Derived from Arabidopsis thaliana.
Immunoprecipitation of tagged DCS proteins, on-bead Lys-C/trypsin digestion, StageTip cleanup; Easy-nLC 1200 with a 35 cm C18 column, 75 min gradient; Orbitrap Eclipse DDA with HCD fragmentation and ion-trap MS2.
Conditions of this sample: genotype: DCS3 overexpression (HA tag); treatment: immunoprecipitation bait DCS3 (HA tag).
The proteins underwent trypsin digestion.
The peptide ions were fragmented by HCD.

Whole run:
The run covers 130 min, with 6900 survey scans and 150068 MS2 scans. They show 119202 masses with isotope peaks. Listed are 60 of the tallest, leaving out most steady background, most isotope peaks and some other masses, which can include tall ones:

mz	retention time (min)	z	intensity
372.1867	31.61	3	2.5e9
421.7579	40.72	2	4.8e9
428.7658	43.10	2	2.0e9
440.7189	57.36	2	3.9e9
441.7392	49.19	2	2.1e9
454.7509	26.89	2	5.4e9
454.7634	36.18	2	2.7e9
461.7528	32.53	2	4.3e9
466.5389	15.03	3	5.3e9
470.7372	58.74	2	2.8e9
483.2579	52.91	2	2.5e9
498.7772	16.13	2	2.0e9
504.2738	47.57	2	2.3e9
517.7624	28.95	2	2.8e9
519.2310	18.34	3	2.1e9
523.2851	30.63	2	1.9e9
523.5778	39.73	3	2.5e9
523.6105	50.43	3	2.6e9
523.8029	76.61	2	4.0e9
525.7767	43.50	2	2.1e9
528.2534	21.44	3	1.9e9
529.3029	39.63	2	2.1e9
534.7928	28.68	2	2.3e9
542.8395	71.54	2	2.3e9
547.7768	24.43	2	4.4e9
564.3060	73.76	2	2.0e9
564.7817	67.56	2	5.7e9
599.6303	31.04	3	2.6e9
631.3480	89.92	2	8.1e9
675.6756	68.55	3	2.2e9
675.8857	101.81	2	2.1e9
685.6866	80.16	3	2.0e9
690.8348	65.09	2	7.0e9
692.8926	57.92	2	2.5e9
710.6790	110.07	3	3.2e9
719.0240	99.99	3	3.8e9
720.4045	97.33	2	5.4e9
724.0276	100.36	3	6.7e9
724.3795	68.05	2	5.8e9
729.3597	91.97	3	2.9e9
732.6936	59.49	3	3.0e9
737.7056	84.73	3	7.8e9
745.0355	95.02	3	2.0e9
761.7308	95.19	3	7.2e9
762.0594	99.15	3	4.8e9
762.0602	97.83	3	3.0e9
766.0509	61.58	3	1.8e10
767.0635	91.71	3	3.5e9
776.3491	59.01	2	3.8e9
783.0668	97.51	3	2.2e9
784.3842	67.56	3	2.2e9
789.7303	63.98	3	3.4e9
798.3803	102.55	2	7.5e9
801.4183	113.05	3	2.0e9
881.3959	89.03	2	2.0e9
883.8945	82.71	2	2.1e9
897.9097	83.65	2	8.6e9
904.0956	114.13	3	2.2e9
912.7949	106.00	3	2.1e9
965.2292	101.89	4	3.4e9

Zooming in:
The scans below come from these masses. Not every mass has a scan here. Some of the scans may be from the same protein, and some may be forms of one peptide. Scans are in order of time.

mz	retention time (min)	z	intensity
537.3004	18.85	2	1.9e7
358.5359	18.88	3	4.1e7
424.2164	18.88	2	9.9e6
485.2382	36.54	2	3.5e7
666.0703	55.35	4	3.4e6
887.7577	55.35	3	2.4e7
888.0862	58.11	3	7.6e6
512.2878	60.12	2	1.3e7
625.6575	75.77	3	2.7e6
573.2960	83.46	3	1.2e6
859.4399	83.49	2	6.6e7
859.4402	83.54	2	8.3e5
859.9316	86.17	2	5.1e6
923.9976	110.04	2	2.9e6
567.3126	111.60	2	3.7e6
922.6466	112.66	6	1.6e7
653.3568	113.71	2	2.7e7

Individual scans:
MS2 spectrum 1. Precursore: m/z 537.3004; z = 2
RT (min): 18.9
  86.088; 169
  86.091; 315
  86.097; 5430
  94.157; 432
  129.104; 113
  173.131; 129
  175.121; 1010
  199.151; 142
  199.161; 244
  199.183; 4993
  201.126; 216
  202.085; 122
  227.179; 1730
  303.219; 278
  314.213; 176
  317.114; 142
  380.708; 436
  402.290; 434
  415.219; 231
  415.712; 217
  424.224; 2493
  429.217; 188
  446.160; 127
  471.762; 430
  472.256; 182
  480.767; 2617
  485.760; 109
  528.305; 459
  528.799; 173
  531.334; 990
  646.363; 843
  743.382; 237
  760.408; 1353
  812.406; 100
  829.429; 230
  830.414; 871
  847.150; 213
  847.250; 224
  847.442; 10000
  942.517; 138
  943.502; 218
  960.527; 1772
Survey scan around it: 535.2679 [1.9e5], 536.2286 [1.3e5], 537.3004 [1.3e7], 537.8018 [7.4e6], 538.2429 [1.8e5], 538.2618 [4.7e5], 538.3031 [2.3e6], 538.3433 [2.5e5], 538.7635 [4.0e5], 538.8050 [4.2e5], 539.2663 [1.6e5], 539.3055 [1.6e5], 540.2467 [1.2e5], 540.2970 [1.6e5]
Peak labels:
imm L/I	86.097
int. LS-CO	173.131
y1	175.121
a2	199.183
int. LS	201.126
int. SN	202.085
b2	227.179
y2	303.219
b3	314.213
int. SND	317.114
y6^2	380.708
y3	402.290
y7-H2O^2	415.219
y7-NH3^2	415.712
y7^2	424.224
int. SNDE	446.160
y8-H2O^2	471.762
y8-NH3^2	472.256
y8^2	480.767
p-H2O^2	528.305
p-NH3^2	528.799
y4	531.334
y5	646.363
y6-NH3	743.382
y6	760.408
y7-H2O	829.429
y7-NH3	830.414
y7	847.442
y8-H2O	942.517
y8-NH3	943.502
y8	960.527
Proposed peptides:
  ILSNDEVKR, 99%
Protein: Protein PLASTID TRANSCRIPTIONALLY ACTIVE 16, chloroplastic (PTAC16, Q9STF2)

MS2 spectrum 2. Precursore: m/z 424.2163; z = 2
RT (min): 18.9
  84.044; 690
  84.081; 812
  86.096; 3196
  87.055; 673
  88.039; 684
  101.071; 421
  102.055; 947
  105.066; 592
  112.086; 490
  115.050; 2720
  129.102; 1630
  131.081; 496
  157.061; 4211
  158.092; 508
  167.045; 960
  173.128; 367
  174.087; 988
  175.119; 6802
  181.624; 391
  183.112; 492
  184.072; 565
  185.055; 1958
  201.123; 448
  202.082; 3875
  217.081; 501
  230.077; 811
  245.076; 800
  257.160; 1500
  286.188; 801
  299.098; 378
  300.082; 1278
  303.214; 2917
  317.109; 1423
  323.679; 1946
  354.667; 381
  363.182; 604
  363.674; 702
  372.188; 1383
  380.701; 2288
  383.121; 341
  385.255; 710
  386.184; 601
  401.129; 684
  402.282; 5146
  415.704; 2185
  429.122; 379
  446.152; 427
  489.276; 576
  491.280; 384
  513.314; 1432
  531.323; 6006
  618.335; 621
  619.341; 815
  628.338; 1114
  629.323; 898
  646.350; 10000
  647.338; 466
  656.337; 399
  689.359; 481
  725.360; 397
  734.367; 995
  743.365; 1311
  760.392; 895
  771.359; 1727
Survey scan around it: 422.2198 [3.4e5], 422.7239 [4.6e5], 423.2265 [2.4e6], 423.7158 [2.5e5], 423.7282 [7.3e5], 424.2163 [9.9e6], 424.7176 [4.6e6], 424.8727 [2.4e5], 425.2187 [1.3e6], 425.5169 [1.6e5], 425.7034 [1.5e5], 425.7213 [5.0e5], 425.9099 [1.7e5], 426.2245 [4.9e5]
Against scan 1, the neutral mass is about 226.17 Da lighter. The two peak together, so the shorter may have broken off the longer in the ion source. Recurring here: that scan's y1, y2, y3, y4, y5, y6 and y6^2.
Peak labels:
imm E-H2O	84.044
imm K-NH3	84.081
imm N	87.055
imm D	88.039
imm E	102.055
imm R-NH3	112.086
y1-NH3	158.092
a2	174.087
y1	175.119
b2-H2O	184.072
b2-NH3	185.055
b2	202.082
int. DE-CO	217.081
int. ND	230.077
int. DE	245.076
y4-H2O^2	257.160
y2-NH3	286.188
b3-H2O	299.098
b3-NH3	300.082
y2	303.214
b3	317.109
y5^2	323.679
y6-NH3^2	372.188
y6^2	380.701
y3-NH3	385.255
y3	402.282
p-NH3^2	415.704
b4-NH3	429.122
b4	446.152
y4-H2O	513.314
y4	531.323
y5-H2O	628.338
y5-NH3	629.323
y5	646.350
y6-NH3	743.365
y6	760.392
Proposed peptides:
  SNDEVKR, 99%
Protein: Protein PLASTID TRANSCRIPTIONALLY ACTIVE 16, chloroplastic (PTAC16, Q9STF2)

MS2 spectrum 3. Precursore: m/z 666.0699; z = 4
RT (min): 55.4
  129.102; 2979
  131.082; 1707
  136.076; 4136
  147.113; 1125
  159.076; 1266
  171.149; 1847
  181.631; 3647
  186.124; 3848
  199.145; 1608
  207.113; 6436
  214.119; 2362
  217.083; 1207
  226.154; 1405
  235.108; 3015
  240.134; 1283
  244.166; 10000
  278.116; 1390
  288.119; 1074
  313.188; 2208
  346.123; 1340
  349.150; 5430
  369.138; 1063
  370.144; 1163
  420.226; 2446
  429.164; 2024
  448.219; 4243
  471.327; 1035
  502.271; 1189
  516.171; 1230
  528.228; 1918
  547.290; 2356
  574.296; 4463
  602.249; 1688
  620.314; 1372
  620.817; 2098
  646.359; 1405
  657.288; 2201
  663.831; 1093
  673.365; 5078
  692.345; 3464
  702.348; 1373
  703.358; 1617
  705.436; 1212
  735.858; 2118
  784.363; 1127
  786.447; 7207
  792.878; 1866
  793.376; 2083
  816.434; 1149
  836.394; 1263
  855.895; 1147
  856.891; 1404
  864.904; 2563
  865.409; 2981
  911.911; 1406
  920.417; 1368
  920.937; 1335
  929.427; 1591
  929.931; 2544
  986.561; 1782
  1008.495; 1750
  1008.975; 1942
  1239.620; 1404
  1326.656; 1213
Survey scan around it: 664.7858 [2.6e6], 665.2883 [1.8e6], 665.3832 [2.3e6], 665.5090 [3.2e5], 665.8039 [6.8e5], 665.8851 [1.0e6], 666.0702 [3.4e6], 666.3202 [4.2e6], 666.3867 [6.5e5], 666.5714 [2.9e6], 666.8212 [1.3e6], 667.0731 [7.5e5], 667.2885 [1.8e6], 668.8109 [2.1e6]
Peak labels:
y1-H2O	129.102
int. SA-CO	131.082
imm Y	136.076
y1	147.113
int. SA	159.076
int. VV-CO	171.149
int. NV-CO	186.124
int. VV	199.145
a2	207.113
int. NV	214.119
int. SE	217.083
y2-H2O	226.154
b2	235.108
y2	244.166
int. SAE	288.119
int. NVV	313.188
b3	349.150
a4	420.226
b4	448.219
y4	471.327
b5	547.290
y12^2	620.314
y12^2 isotope	620.817
b6	646.359
y13^2	663.831
y14^2	692.345
y6	705.436
y15^2	735.858
y16-NH3^2	784.363
y16^2	792.878
y16^2 isotope	793.376
y17^2	836.394
y18-H2O^2	855.895
y18^2	864.904
y18^2 isotope	865.409
y19-H2O^2	920.417
y19^2	929.427
y19^2 isotope	929.931
y12	1239.620
y13	1326.656
Proposed peptides:
  AYNVVVSAEGSNSGSGSSSSEAYKVPK, 99%
Protein: Protein PLASTID TRANSCRIPTIONALLY ACTIVE 16, chloroplastic (PTAC16, Q9STF2)

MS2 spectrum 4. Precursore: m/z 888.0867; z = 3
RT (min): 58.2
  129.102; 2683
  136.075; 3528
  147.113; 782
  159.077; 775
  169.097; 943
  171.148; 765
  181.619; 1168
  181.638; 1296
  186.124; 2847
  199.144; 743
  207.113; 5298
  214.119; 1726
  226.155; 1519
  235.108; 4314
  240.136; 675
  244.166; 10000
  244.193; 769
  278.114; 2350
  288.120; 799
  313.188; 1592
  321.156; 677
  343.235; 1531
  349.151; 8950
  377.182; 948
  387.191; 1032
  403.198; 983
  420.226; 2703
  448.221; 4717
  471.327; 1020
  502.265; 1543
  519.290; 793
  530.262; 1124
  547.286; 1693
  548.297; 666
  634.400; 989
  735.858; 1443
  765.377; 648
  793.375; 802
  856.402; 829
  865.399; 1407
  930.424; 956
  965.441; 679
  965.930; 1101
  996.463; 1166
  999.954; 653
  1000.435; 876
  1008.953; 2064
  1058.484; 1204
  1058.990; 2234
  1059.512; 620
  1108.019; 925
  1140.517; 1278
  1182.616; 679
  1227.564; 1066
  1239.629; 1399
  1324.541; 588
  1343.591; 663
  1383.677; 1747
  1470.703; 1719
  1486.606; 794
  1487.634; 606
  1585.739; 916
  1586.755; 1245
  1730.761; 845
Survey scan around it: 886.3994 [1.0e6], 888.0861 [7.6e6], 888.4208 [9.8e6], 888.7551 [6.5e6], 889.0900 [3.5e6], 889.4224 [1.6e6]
Compared with scan 3, the neutral mass is about 0.99 Da heavier. Recurring here: that scan's b3, b4, b5, y1, y2, y4, y12 and y15^2. Moved by the same mass, divided by the ion's charge: that scan's y16^2 to 793.375, y18^2 to 865.399.
Peak labels:
y1-H2O	129.102
imm Y	136.075
y1	147.113
int. SA	159.077
int. VV-CO	171.148
int. NV-CO	186.124
int. VV	199.144
a2	207.113
int. NV	214.119
y2-H2O	226.155
b2	235.108
y2	244.166
int. YN	278.114
int. SAE	288.120
int. NVV	313.188
a3	321.156
y3	343.235
b3	349.151
int. YNV	377.182
int. VSAE	387.191
a4	420.226
b4	448.221
y4	471.327
a5	519.290
b5-NH3	530.262
b5	547.286
y10^2	548.297
y5	634.400
y15^2	735.858
y16^2	793.375
y18-H2O^2	856.402
y18^2	865.399
y20^2	965.441
y21-H2O^2	999.954
y21-NH3^2	1000.435
y21^2	1008.953
y22^2	1058.484
y22^2 isotope	1058.990
b11-H2O	1059.512
y23^2	1108.019
y11	1182.616
y12	1239.629
y14	1383.677
y15	1470.703
y16	1585.739
y16 isotope	1586.755
Proposed peptides:
  AYNVVVSAEGSN[Deamidated]SGSGSSSSEAYKVPK, 99%
Protein: Protein PLASTID TRANSCRIPTIONALLY ACTIVE 16, chloroplastic (PTAC16, Q9STF2)

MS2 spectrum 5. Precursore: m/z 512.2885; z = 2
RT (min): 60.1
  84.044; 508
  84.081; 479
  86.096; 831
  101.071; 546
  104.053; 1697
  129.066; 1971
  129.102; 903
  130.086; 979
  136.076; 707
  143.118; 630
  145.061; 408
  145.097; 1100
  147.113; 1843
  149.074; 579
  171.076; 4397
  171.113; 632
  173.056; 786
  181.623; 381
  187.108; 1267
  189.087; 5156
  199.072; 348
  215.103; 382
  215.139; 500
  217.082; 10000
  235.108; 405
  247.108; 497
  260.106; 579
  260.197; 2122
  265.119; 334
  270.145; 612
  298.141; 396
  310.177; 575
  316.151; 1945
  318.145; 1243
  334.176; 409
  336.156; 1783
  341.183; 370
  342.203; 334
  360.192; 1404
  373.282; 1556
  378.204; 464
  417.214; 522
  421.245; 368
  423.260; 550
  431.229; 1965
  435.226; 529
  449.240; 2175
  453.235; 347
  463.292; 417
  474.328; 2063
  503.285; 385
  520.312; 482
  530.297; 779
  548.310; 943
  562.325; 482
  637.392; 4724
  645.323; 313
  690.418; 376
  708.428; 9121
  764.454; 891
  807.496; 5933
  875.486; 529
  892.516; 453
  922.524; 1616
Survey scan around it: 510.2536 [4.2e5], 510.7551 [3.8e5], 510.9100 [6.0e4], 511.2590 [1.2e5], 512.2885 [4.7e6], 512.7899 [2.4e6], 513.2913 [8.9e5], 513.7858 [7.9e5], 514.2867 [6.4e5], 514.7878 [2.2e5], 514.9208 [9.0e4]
Peak labels:
imm K-NH3	84.081
imm L/I	86.096
y1-H2O	129.102
y1-NH3	130.086
imm Y	136.076
int. VA-CO	143.118
y1	147.113
int. VA	171.113
int. DV-CO	187.108
a2	189.087
b2-H2O	199.072
int. DV	215.103
int. TL	215.139
b2	217.082
int. AY	235.108
int. YT-H2O	247.108
y2	260.197
int. YT	265.119
b3-H2O	298.141
b3	316.151
int. AYT-H2O	318.145
int. VAY	334.176
int. AYT	336.156
int. YTL-H2O	360.192
y3	373.282
int. YTL	378.204
int. VAYT	435.226
int. AYTL	449.240
y4	474.328
p-H2O^2	503.285
y5	637.392
y6-H2O	690.418
y6	708.428
y7	807.496
y8	922.524
Proposed peptides:
  TDVAYTLIK, 99%
Protein: Protein PLASTID TRANSCRIPTIONALLY ACTIVE 16, chloroplastic (PTAC16, Q9STF2)

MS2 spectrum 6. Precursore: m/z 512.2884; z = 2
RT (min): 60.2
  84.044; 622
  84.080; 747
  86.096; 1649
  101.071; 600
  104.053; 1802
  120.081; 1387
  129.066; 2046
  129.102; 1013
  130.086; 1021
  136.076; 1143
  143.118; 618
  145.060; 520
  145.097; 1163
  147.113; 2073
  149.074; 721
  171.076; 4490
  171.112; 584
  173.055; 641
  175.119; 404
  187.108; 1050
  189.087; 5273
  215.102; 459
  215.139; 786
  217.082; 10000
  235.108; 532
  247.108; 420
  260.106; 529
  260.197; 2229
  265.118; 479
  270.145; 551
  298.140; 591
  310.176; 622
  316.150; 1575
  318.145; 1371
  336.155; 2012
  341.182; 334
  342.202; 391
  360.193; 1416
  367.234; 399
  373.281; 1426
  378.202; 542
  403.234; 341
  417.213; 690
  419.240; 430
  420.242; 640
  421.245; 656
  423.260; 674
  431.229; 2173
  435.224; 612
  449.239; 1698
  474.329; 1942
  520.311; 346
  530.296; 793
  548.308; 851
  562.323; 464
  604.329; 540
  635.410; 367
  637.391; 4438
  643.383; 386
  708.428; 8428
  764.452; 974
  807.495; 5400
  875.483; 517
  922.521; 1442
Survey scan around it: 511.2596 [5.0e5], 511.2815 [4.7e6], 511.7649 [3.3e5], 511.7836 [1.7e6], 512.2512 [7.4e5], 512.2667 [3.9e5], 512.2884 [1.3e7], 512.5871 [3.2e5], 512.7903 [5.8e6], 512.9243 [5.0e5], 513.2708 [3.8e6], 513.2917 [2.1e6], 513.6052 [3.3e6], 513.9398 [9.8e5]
Same precursor as scan 5 and at about the same time. The peaks in common include scan 5's y1, y2, y3, y4, y5, y6, y7 and y8.
Peak labels:
imm K-NH3	84.080
imm L/I	86.096
y1-H2O	129.102
y1-NH3	130.086
imm Y	136.076
int. VA-CO	143.118
y1	147.113
int. VA	171.112
int. DV-CO	187.108
a2	189.087
int. DV	215.102
int. TL	215.139
b2	217.082
int. AY	235.108
int. YT-H2O	247.108
y2	260.197
int. YT	265.118
b3-H2O	298.140
b3	316.150
int. AYT-H2O	318.145
int. AYT	336.155
int. YTL-H2O	360.193
y3	373.281
int. YTL	378.202
int. VAYT	435.224
int. AYTL	449.239
y4	474.329
y5	637.391
y6	708.428
y7	807.495
y8	922.521
Proposed peptides:
  TDVAYTLIK, 99%
Protein: Protein PLASTID TRANSCRIPTIONALLY ACTIVE 16, chloroplastic (PTAC16, Q9STF2)

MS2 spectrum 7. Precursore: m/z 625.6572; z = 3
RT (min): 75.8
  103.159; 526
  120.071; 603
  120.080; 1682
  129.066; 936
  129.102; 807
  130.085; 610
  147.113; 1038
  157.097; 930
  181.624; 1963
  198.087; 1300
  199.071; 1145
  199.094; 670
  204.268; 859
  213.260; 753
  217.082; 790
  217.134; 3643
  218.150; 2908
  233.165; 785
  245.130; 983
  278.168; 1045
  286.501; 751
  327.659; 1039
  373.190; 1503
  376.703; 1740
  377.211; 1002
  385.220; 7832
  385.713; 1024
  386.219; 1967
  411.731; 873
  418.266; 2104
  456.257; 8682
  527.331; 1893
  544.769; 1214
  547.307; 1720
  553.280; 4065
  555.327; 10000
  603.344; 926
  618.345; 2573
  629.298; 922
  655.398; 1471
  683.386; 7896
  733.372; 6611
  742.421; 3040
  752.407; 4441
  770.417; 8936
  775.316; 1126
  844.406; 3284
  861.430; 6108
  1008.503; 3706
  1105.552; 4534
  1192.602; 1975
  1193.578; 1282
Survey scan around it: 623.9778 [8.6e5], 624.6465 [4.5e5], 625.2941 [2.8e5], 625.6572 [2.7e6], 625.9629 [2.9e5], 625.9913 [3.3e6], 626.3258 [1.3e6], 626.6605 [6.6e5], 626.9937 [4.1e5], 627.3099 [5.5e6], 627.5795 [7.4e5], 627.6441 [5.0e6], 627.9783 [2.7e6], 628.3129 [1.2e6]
Peak labels:
imm F	120.080
y1-H2O	129.102
y1-NH3	130.085
y1	147.113
int. ES-H2O	199.071
int. ES	217.082
int. PF-CO	217.134
y2	218.150
int. PF	245.130
b5^2	278.168
int. PFQ	373.190
b7-H2O^2	376.703
b3	385.220
b7^2	385.713
y4	418.266
b4	456.257
a5	527.331
y10-NH3^2	544.769
y5	547.307
y10^2	553.280
b5	555.327
y6	618.345
b6	683.386
y7	733.372
a7	742.421
b7-H2O	752.407
b7	770.417
y8-NH3	844.406
y8	861.430
y9	1008.503
y10	1105.552
Proposed peptides:
  RLN[Deamidated]AVQSPFQDAESIAK, 98%
Protein: Protein PLASTID TRANSCRIPTIONALLY ACTIVE 16, chloroplastic (PTAC16, Q9STF2)

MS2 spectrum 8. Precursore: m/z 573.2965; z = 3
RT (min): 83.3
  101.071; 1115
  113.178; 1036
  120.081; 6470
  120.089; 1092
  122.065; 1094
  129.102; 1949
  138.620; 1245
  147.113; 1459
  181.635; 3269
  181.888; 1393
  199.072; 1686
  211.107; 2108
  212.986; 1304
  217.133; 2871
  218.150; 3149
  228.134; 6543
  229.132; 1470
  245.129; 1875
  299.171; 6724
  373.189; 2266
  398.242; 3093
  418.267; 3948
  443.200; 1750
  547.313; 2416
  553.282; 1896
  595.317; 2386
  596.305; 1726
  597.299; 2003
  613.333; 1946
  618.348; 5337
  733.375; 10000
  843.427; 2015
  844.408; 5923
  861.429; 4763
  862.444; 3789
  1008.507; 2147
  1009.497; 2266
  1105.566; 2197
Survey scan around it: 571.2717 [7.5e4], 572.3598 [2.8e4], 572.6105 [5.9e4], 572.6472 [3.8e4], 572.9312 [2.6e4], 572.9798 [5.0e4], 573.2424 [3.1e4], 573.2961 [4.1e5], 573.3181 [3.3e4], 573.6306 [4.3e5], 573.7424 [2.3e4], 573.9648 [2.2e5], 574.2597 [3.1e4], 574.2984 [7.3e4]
Compared with scan 7, this peptide measures about 157.08 Da lighter. Recurring here: scan 7's y4, y5, y6, y7, y8, y9, y10 and y10^2. Shifted by that mass: that scan's b3 to 228.134 (b2 here), b4 to 299.171 (b3 here), b5 to 398.242 (b4 here), b7 to 613.333 (b6 here).
Peak labels:
imm Q	101.071
imm F	120.081
y1-H2O	129.102
y1	147.113
b2-NH3	211.107
int. PF-CO	217.133
y2	218.150
b2	228.134
int. PF	245.129
b3	299.171
int. PFQ	373.189
b4	398.242
y4	418.267
y5	547.313
y10^2	553.282
b6-H2O	595.317
b6-NH3	596.305
b6	613.333
y6	618.348
y7	733.375
y8-H2O	843.427
y8-NH3	844.408
y8	861.429
y9	1008.507
y10	1105.566
Proposed peptides:
  LNAVQSPFQDAESIAK, 99%
Protein: Protein PLASTID TRANSCRIPTIONALLY ACTIVE 16, chloroplastic (PTAC16, Q9STF2)

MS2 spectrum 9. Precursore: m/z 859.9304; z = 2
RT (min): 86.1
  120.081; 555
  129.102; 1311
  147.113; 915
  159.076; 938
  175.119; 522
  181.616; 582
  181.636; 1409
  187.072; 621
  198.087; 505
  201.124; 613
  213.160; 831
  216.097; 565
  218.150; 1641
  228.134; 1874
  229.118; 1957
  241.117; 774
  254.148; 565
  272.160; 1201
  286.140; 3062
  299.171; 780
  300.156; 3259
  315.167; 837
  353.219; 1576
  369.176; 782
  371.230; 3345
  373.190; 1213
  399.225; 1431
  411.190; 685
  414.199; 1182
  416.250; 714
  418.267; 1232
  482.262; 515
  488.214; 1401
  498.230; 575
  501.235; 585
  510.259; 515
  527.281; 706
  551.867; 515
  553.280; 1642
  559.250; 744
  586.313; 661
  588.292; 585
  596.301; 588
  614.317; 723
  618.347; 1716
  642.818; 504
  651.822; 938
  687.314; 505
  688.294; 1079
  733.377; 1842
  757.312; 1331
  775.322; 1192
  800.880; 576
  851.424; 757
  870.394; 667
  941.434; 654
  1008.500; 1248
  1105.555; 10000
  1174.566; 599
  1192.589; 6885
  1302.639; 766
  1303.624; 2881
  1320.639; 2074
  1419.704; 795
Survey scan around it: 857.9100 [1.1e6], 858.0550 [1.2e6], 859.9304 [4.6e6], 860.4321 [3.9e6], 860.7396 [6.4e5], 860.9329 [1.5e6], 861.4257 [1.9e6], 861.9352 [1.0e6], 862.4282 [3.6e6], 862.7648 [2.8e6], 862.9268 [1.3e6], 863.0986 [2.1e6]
Relative to scan 8, this peptide measures about 0.98 Da heavier. Recurring here: scan 8's y1, y2, y4, y6, y7, y9, y10 and y10^2. Shifted by that mass: scan 8's b2 to 229.118, b3 to 300.156, b4 to 399.225, b6 to 614.317.
Peak labels:
imm F	120.081
y1-H2O	129.102
y1	147.113
int. N[Deamidated]A-CO	159.076
int. N[Deamidated]A	187.072
int. QS-H2O	198.087
a2	201.124
int. QS	216.097
y2	218.150
int. VQ	228.134
b2	229.118
a3	272.160
int. N[Deamidated]AV	286.140
int. AVQ	299.171
b3	300.156
int. VQS	315.167
a4	371.230
int. PFQ	373.190
b4	399.225
int. N[Deamidated]AVQ	414.199
y4	418.267
int. PFQD	488.214
b5-NH3	510.259
b5	527.281
y10^2	553.280
int. PFQDA	559.250
b6-H2O	596.301
b6	614.317
y6	618.347
y12-H2O^2	651.822
int. PFQDAE	688.294
y7	733.377
p-NH3^2	851.424
y9	1008.500
y10	1105.555
y11-H2O	1174.566
y11	1192.589
y12-H2O	1302.639
y12-NH3	1303.624
y12	1320.639
y13	1419.704
Proposed peptides:
  LN[Deamidated]AVQSPFQDAESIAK, 95%
Protein: Protein PLASTID TRANSCRIPTIONALLY ACTIVE 16, chloroplastic (PTAC16, Q9STF2)

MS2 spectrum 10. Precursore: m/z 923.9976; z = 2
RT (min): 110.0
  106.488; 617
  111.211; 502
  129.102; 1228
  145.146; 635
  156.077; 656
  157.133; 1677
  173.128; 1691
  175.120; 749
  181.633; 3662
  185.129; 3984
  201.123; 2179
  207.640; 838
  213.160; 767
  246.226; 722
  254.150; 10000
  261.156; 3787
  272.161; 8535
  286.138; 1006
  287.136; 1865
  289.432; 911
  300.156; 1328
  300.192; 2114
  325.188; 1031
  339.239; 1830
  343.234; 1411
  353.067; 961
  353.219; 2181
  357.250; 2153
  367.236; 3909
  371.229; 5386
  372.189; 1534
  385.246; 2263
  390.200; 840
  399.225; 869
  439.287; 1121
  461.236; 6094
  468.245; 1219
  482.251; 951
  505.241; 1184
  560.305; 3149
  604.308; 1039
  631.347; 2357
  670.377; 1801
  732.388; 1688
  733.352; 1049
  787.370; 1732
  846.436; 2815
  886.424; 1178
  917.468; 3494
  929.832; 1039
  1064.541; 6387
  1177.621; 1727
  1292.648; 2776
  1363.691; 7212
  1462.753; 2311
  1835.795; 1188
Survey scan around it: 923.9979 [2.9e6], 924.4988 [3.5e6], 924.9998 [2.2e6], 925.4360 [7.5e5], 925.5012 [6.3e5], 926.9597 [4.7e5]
Peak labels:
y1-H2O	129.102
a2	157.133
int. SL-CO	173.128
b2	185.129
int. SL	201.123
int. LV	213.160
b3-H2O	254.150
y2	261.156
b3	272.161
int. VAD	286.138
int. ANT	287.136
int. ADI	300.156
int. SLV	300.192
a4	357.250
b4-H2O	367.236
int. ASLV	371.229
y3-H2O	372.189
b4	385.246
y3	390.200
int. LVAD	399.225
y4	461.236
y5	560.305
y6	631.347
b7	670.377
y7	732.388
y8	846.436
y9	917.468
y10	1064.541
y11	1177.621
y12	1292.648
y13	1363.691
y14	1462.753
Proposed peptides:
  IASLVADIFANTAVAENK, 99%
Protein: Protein PLASTID TRANSCRIPTIONALLY ACTIVE 16, chloroplastic (PTAC16, Q9STF2)

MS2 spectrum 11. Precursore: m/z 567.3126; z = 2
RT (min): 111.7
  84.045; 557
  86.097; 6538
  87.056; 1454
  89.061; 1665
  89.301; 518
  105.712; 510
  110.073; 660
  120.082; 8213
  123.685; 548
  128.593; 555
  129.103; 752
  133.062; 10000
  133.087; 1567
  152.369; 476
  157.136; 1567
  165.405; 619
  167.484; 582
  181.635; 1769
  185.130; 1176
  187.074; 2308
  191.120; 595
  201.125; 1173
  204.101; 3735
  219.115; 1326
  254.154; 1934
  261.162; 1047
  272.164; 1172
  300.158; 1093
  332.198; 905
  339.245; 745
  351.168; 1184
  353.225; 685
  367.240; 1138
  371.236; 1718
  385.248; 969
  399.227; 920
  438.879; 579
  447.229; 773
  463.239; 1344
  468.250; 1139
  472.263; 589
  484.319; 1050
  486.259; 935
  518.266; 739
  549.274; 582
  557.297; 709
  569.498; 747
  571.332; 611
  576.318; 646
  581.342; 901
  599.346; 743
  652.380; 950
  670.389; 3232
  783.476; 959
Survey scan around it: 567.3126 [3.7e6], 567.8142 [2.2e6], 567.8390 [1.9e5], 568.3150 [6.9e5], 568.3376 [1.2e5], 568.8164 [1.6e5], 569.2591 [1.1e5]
Relative to scan 10, the neutral mass is about 713.37 Da lighter. Shared peaks include that scan's b2, b3, b4 and b7. Moved by the same mass: that scan's y8 to 133.062 (y1 here), y9 to 204.101 (y2 here), y10 to 351.168 (y3 here).
Peak labels:
imm L/I	86.097
imm N	87.056
imm F	120.082
y1	133.062
a2	157.136
b2	185.130
y2-NH3	187.074
int. FA-CO	191.120
int. SL	201.125
y2	204.101
int. FA	219.115
b3-H2O	254.154
int. IF	261.162
b3	272.164
int. ADI	300.158
y3	351.168
b4-H2O	367.240
int. ASLV	371.236
b4	385.248
int. LVAD	399.227
y4-NH3	447.229
b5	484.319
b7-H2O	652.380
b7	670.389
b8	783.476
Proposed peptides:
  IASLVADIFAN, 99%
Protein: Protein PLASTID TRANSCRIPTIONALLY ACTIVE 16, chloroplastic (PTAC16, Q9STF2)

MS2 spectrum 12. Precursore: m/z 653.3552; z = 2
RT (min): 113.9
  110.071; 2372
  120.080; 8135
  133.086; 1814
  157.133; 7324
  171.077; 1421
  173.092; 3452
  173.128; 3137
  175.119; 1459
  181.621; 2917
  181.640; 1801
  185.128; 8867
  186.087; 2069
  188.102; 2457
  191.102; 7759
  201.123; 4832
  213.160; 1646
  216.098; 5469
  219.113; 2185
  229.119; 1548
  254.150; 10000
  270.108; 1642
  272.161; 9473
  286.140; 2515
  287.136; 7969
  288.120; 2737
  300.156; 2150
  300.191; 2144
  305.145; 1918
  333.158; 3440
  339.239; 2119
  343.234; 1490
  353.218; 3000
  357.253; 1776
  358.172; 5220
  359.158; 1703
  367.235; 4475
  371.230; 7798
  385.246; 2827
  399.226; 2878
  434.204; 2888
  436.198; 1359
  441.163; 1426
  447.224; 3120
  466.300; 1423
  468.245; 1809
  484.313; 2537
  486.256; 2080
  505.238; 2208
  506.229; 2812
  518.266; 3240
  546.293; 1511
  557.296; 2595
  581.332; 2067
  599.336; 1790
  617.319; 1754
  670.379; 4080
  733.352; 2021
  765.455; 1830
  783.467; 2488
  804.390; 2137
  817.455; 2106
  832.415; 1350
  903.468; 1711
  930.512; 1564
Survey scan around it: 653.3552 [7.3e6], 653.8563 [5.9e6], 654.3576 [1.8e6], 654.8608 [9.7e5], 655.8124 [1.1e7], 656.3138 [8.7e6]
Compared with scan 11, this peptide measures about 172.09 Da heavier. Shared peaks include that scan's b2, b3, b4, b5, b7 and b8. Shifted by that mass: that scan's y1 to 305.145 (y3 here).
Peak labels:
imm F	120.080
a2	157.133
y2-H2O	173.092
int. SL-CO	173.128
b2	185.128
int. AN	186.087
int. NT-CO	188.102
y2	191.102
int. SL	201.123
int. LV	213.160
int. NT	216.098
int. FA	219.113
int. DI	229.119
b3-H2O	254.150
b3	272.161
int. VAD	286.140
y3-H2O	287.136
y3-NH3	288.120
int. ADI	300.156
int. SLV	300.191
y3	305.145
int. FAN	333.158
a4	357.253
y4-H2O	358.172
y4-NH3	359.158
b4-H2O	367.235
int. ASLV	371.230
b4	385.246
int. LVAD	399.226
int. FANT	434.204
int. ADIF	447.224
b5-H2O	466.300
b5	484.313
y5-H2O	505.238
y5-NH3	506.229
b7	670.379
y7-H2O	733.352
b8-H2O	765.455
b8	783.467
y8-H2O	804.390
Proposed peptides:
  IASLVADIFANTA, 99%
Protein: Protein PLASTID TRANSCRIPTIONALLY ACTIVE 16, chloroplastic (PTAC16, Q9STF2)

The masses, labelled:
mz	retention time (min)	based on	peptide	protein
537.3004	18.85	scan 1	ILSNDEVKR	PTAC16
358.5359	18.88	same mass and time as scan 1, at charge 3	ILSNDEVKR	PTAC16
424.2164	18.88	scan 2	SNDEVKR	PTAC16
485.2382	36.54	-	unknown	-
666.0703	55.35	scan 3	AYNVVVSAEGSNSGSGSSSSEAYKVPK	PTAC16
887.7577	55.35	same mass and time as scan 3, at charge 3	AYNVVVSAEGSNSGSGSSSSEAYKVPK	PTAC16
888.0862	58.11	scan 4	AYNVVVSAEGSN[Deamidated]SGSGSSSSEAYKVPK	PTAC16
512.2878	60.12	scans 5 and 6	TDVAYTLIK	PTAC16
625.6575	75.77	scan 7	RLN[Deamidated]AVQSPFQDAESIAK	PTAC16
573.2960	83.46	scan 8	LNAVQSPFQDAESIAK	PTAC16
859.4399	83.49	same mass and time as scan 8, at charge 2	LNAVQSPFQDAESIAK	PTAC16
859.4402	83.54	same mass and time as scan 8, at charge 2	LNAVQSPFQDAESIAK	PTAC16
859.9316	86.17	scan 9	LN[Deamidated]AVQSPFQDAESIAK	PTAC16
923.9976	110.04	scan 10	IASLVADIFANTAVAENK	PTAC16
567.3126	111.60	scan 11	IASLVADIFAN	PTAC16
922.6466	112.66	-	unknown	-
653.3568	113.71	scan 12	IASLVADIFANTA	PTAC16

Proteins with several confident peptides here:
- Scans 1, 2, 3, 4, 5, 6, 7, 8, 9, 10, 11 and 12: 9 peptides of Protein PLASTID TRANSCRIPTIONALLY ACTIVE 16, chloroplastic (PTAC16, Q9STF2). These scans cover residues 140-164, 252-260, 272-298 and 301-318 of its 510 residues.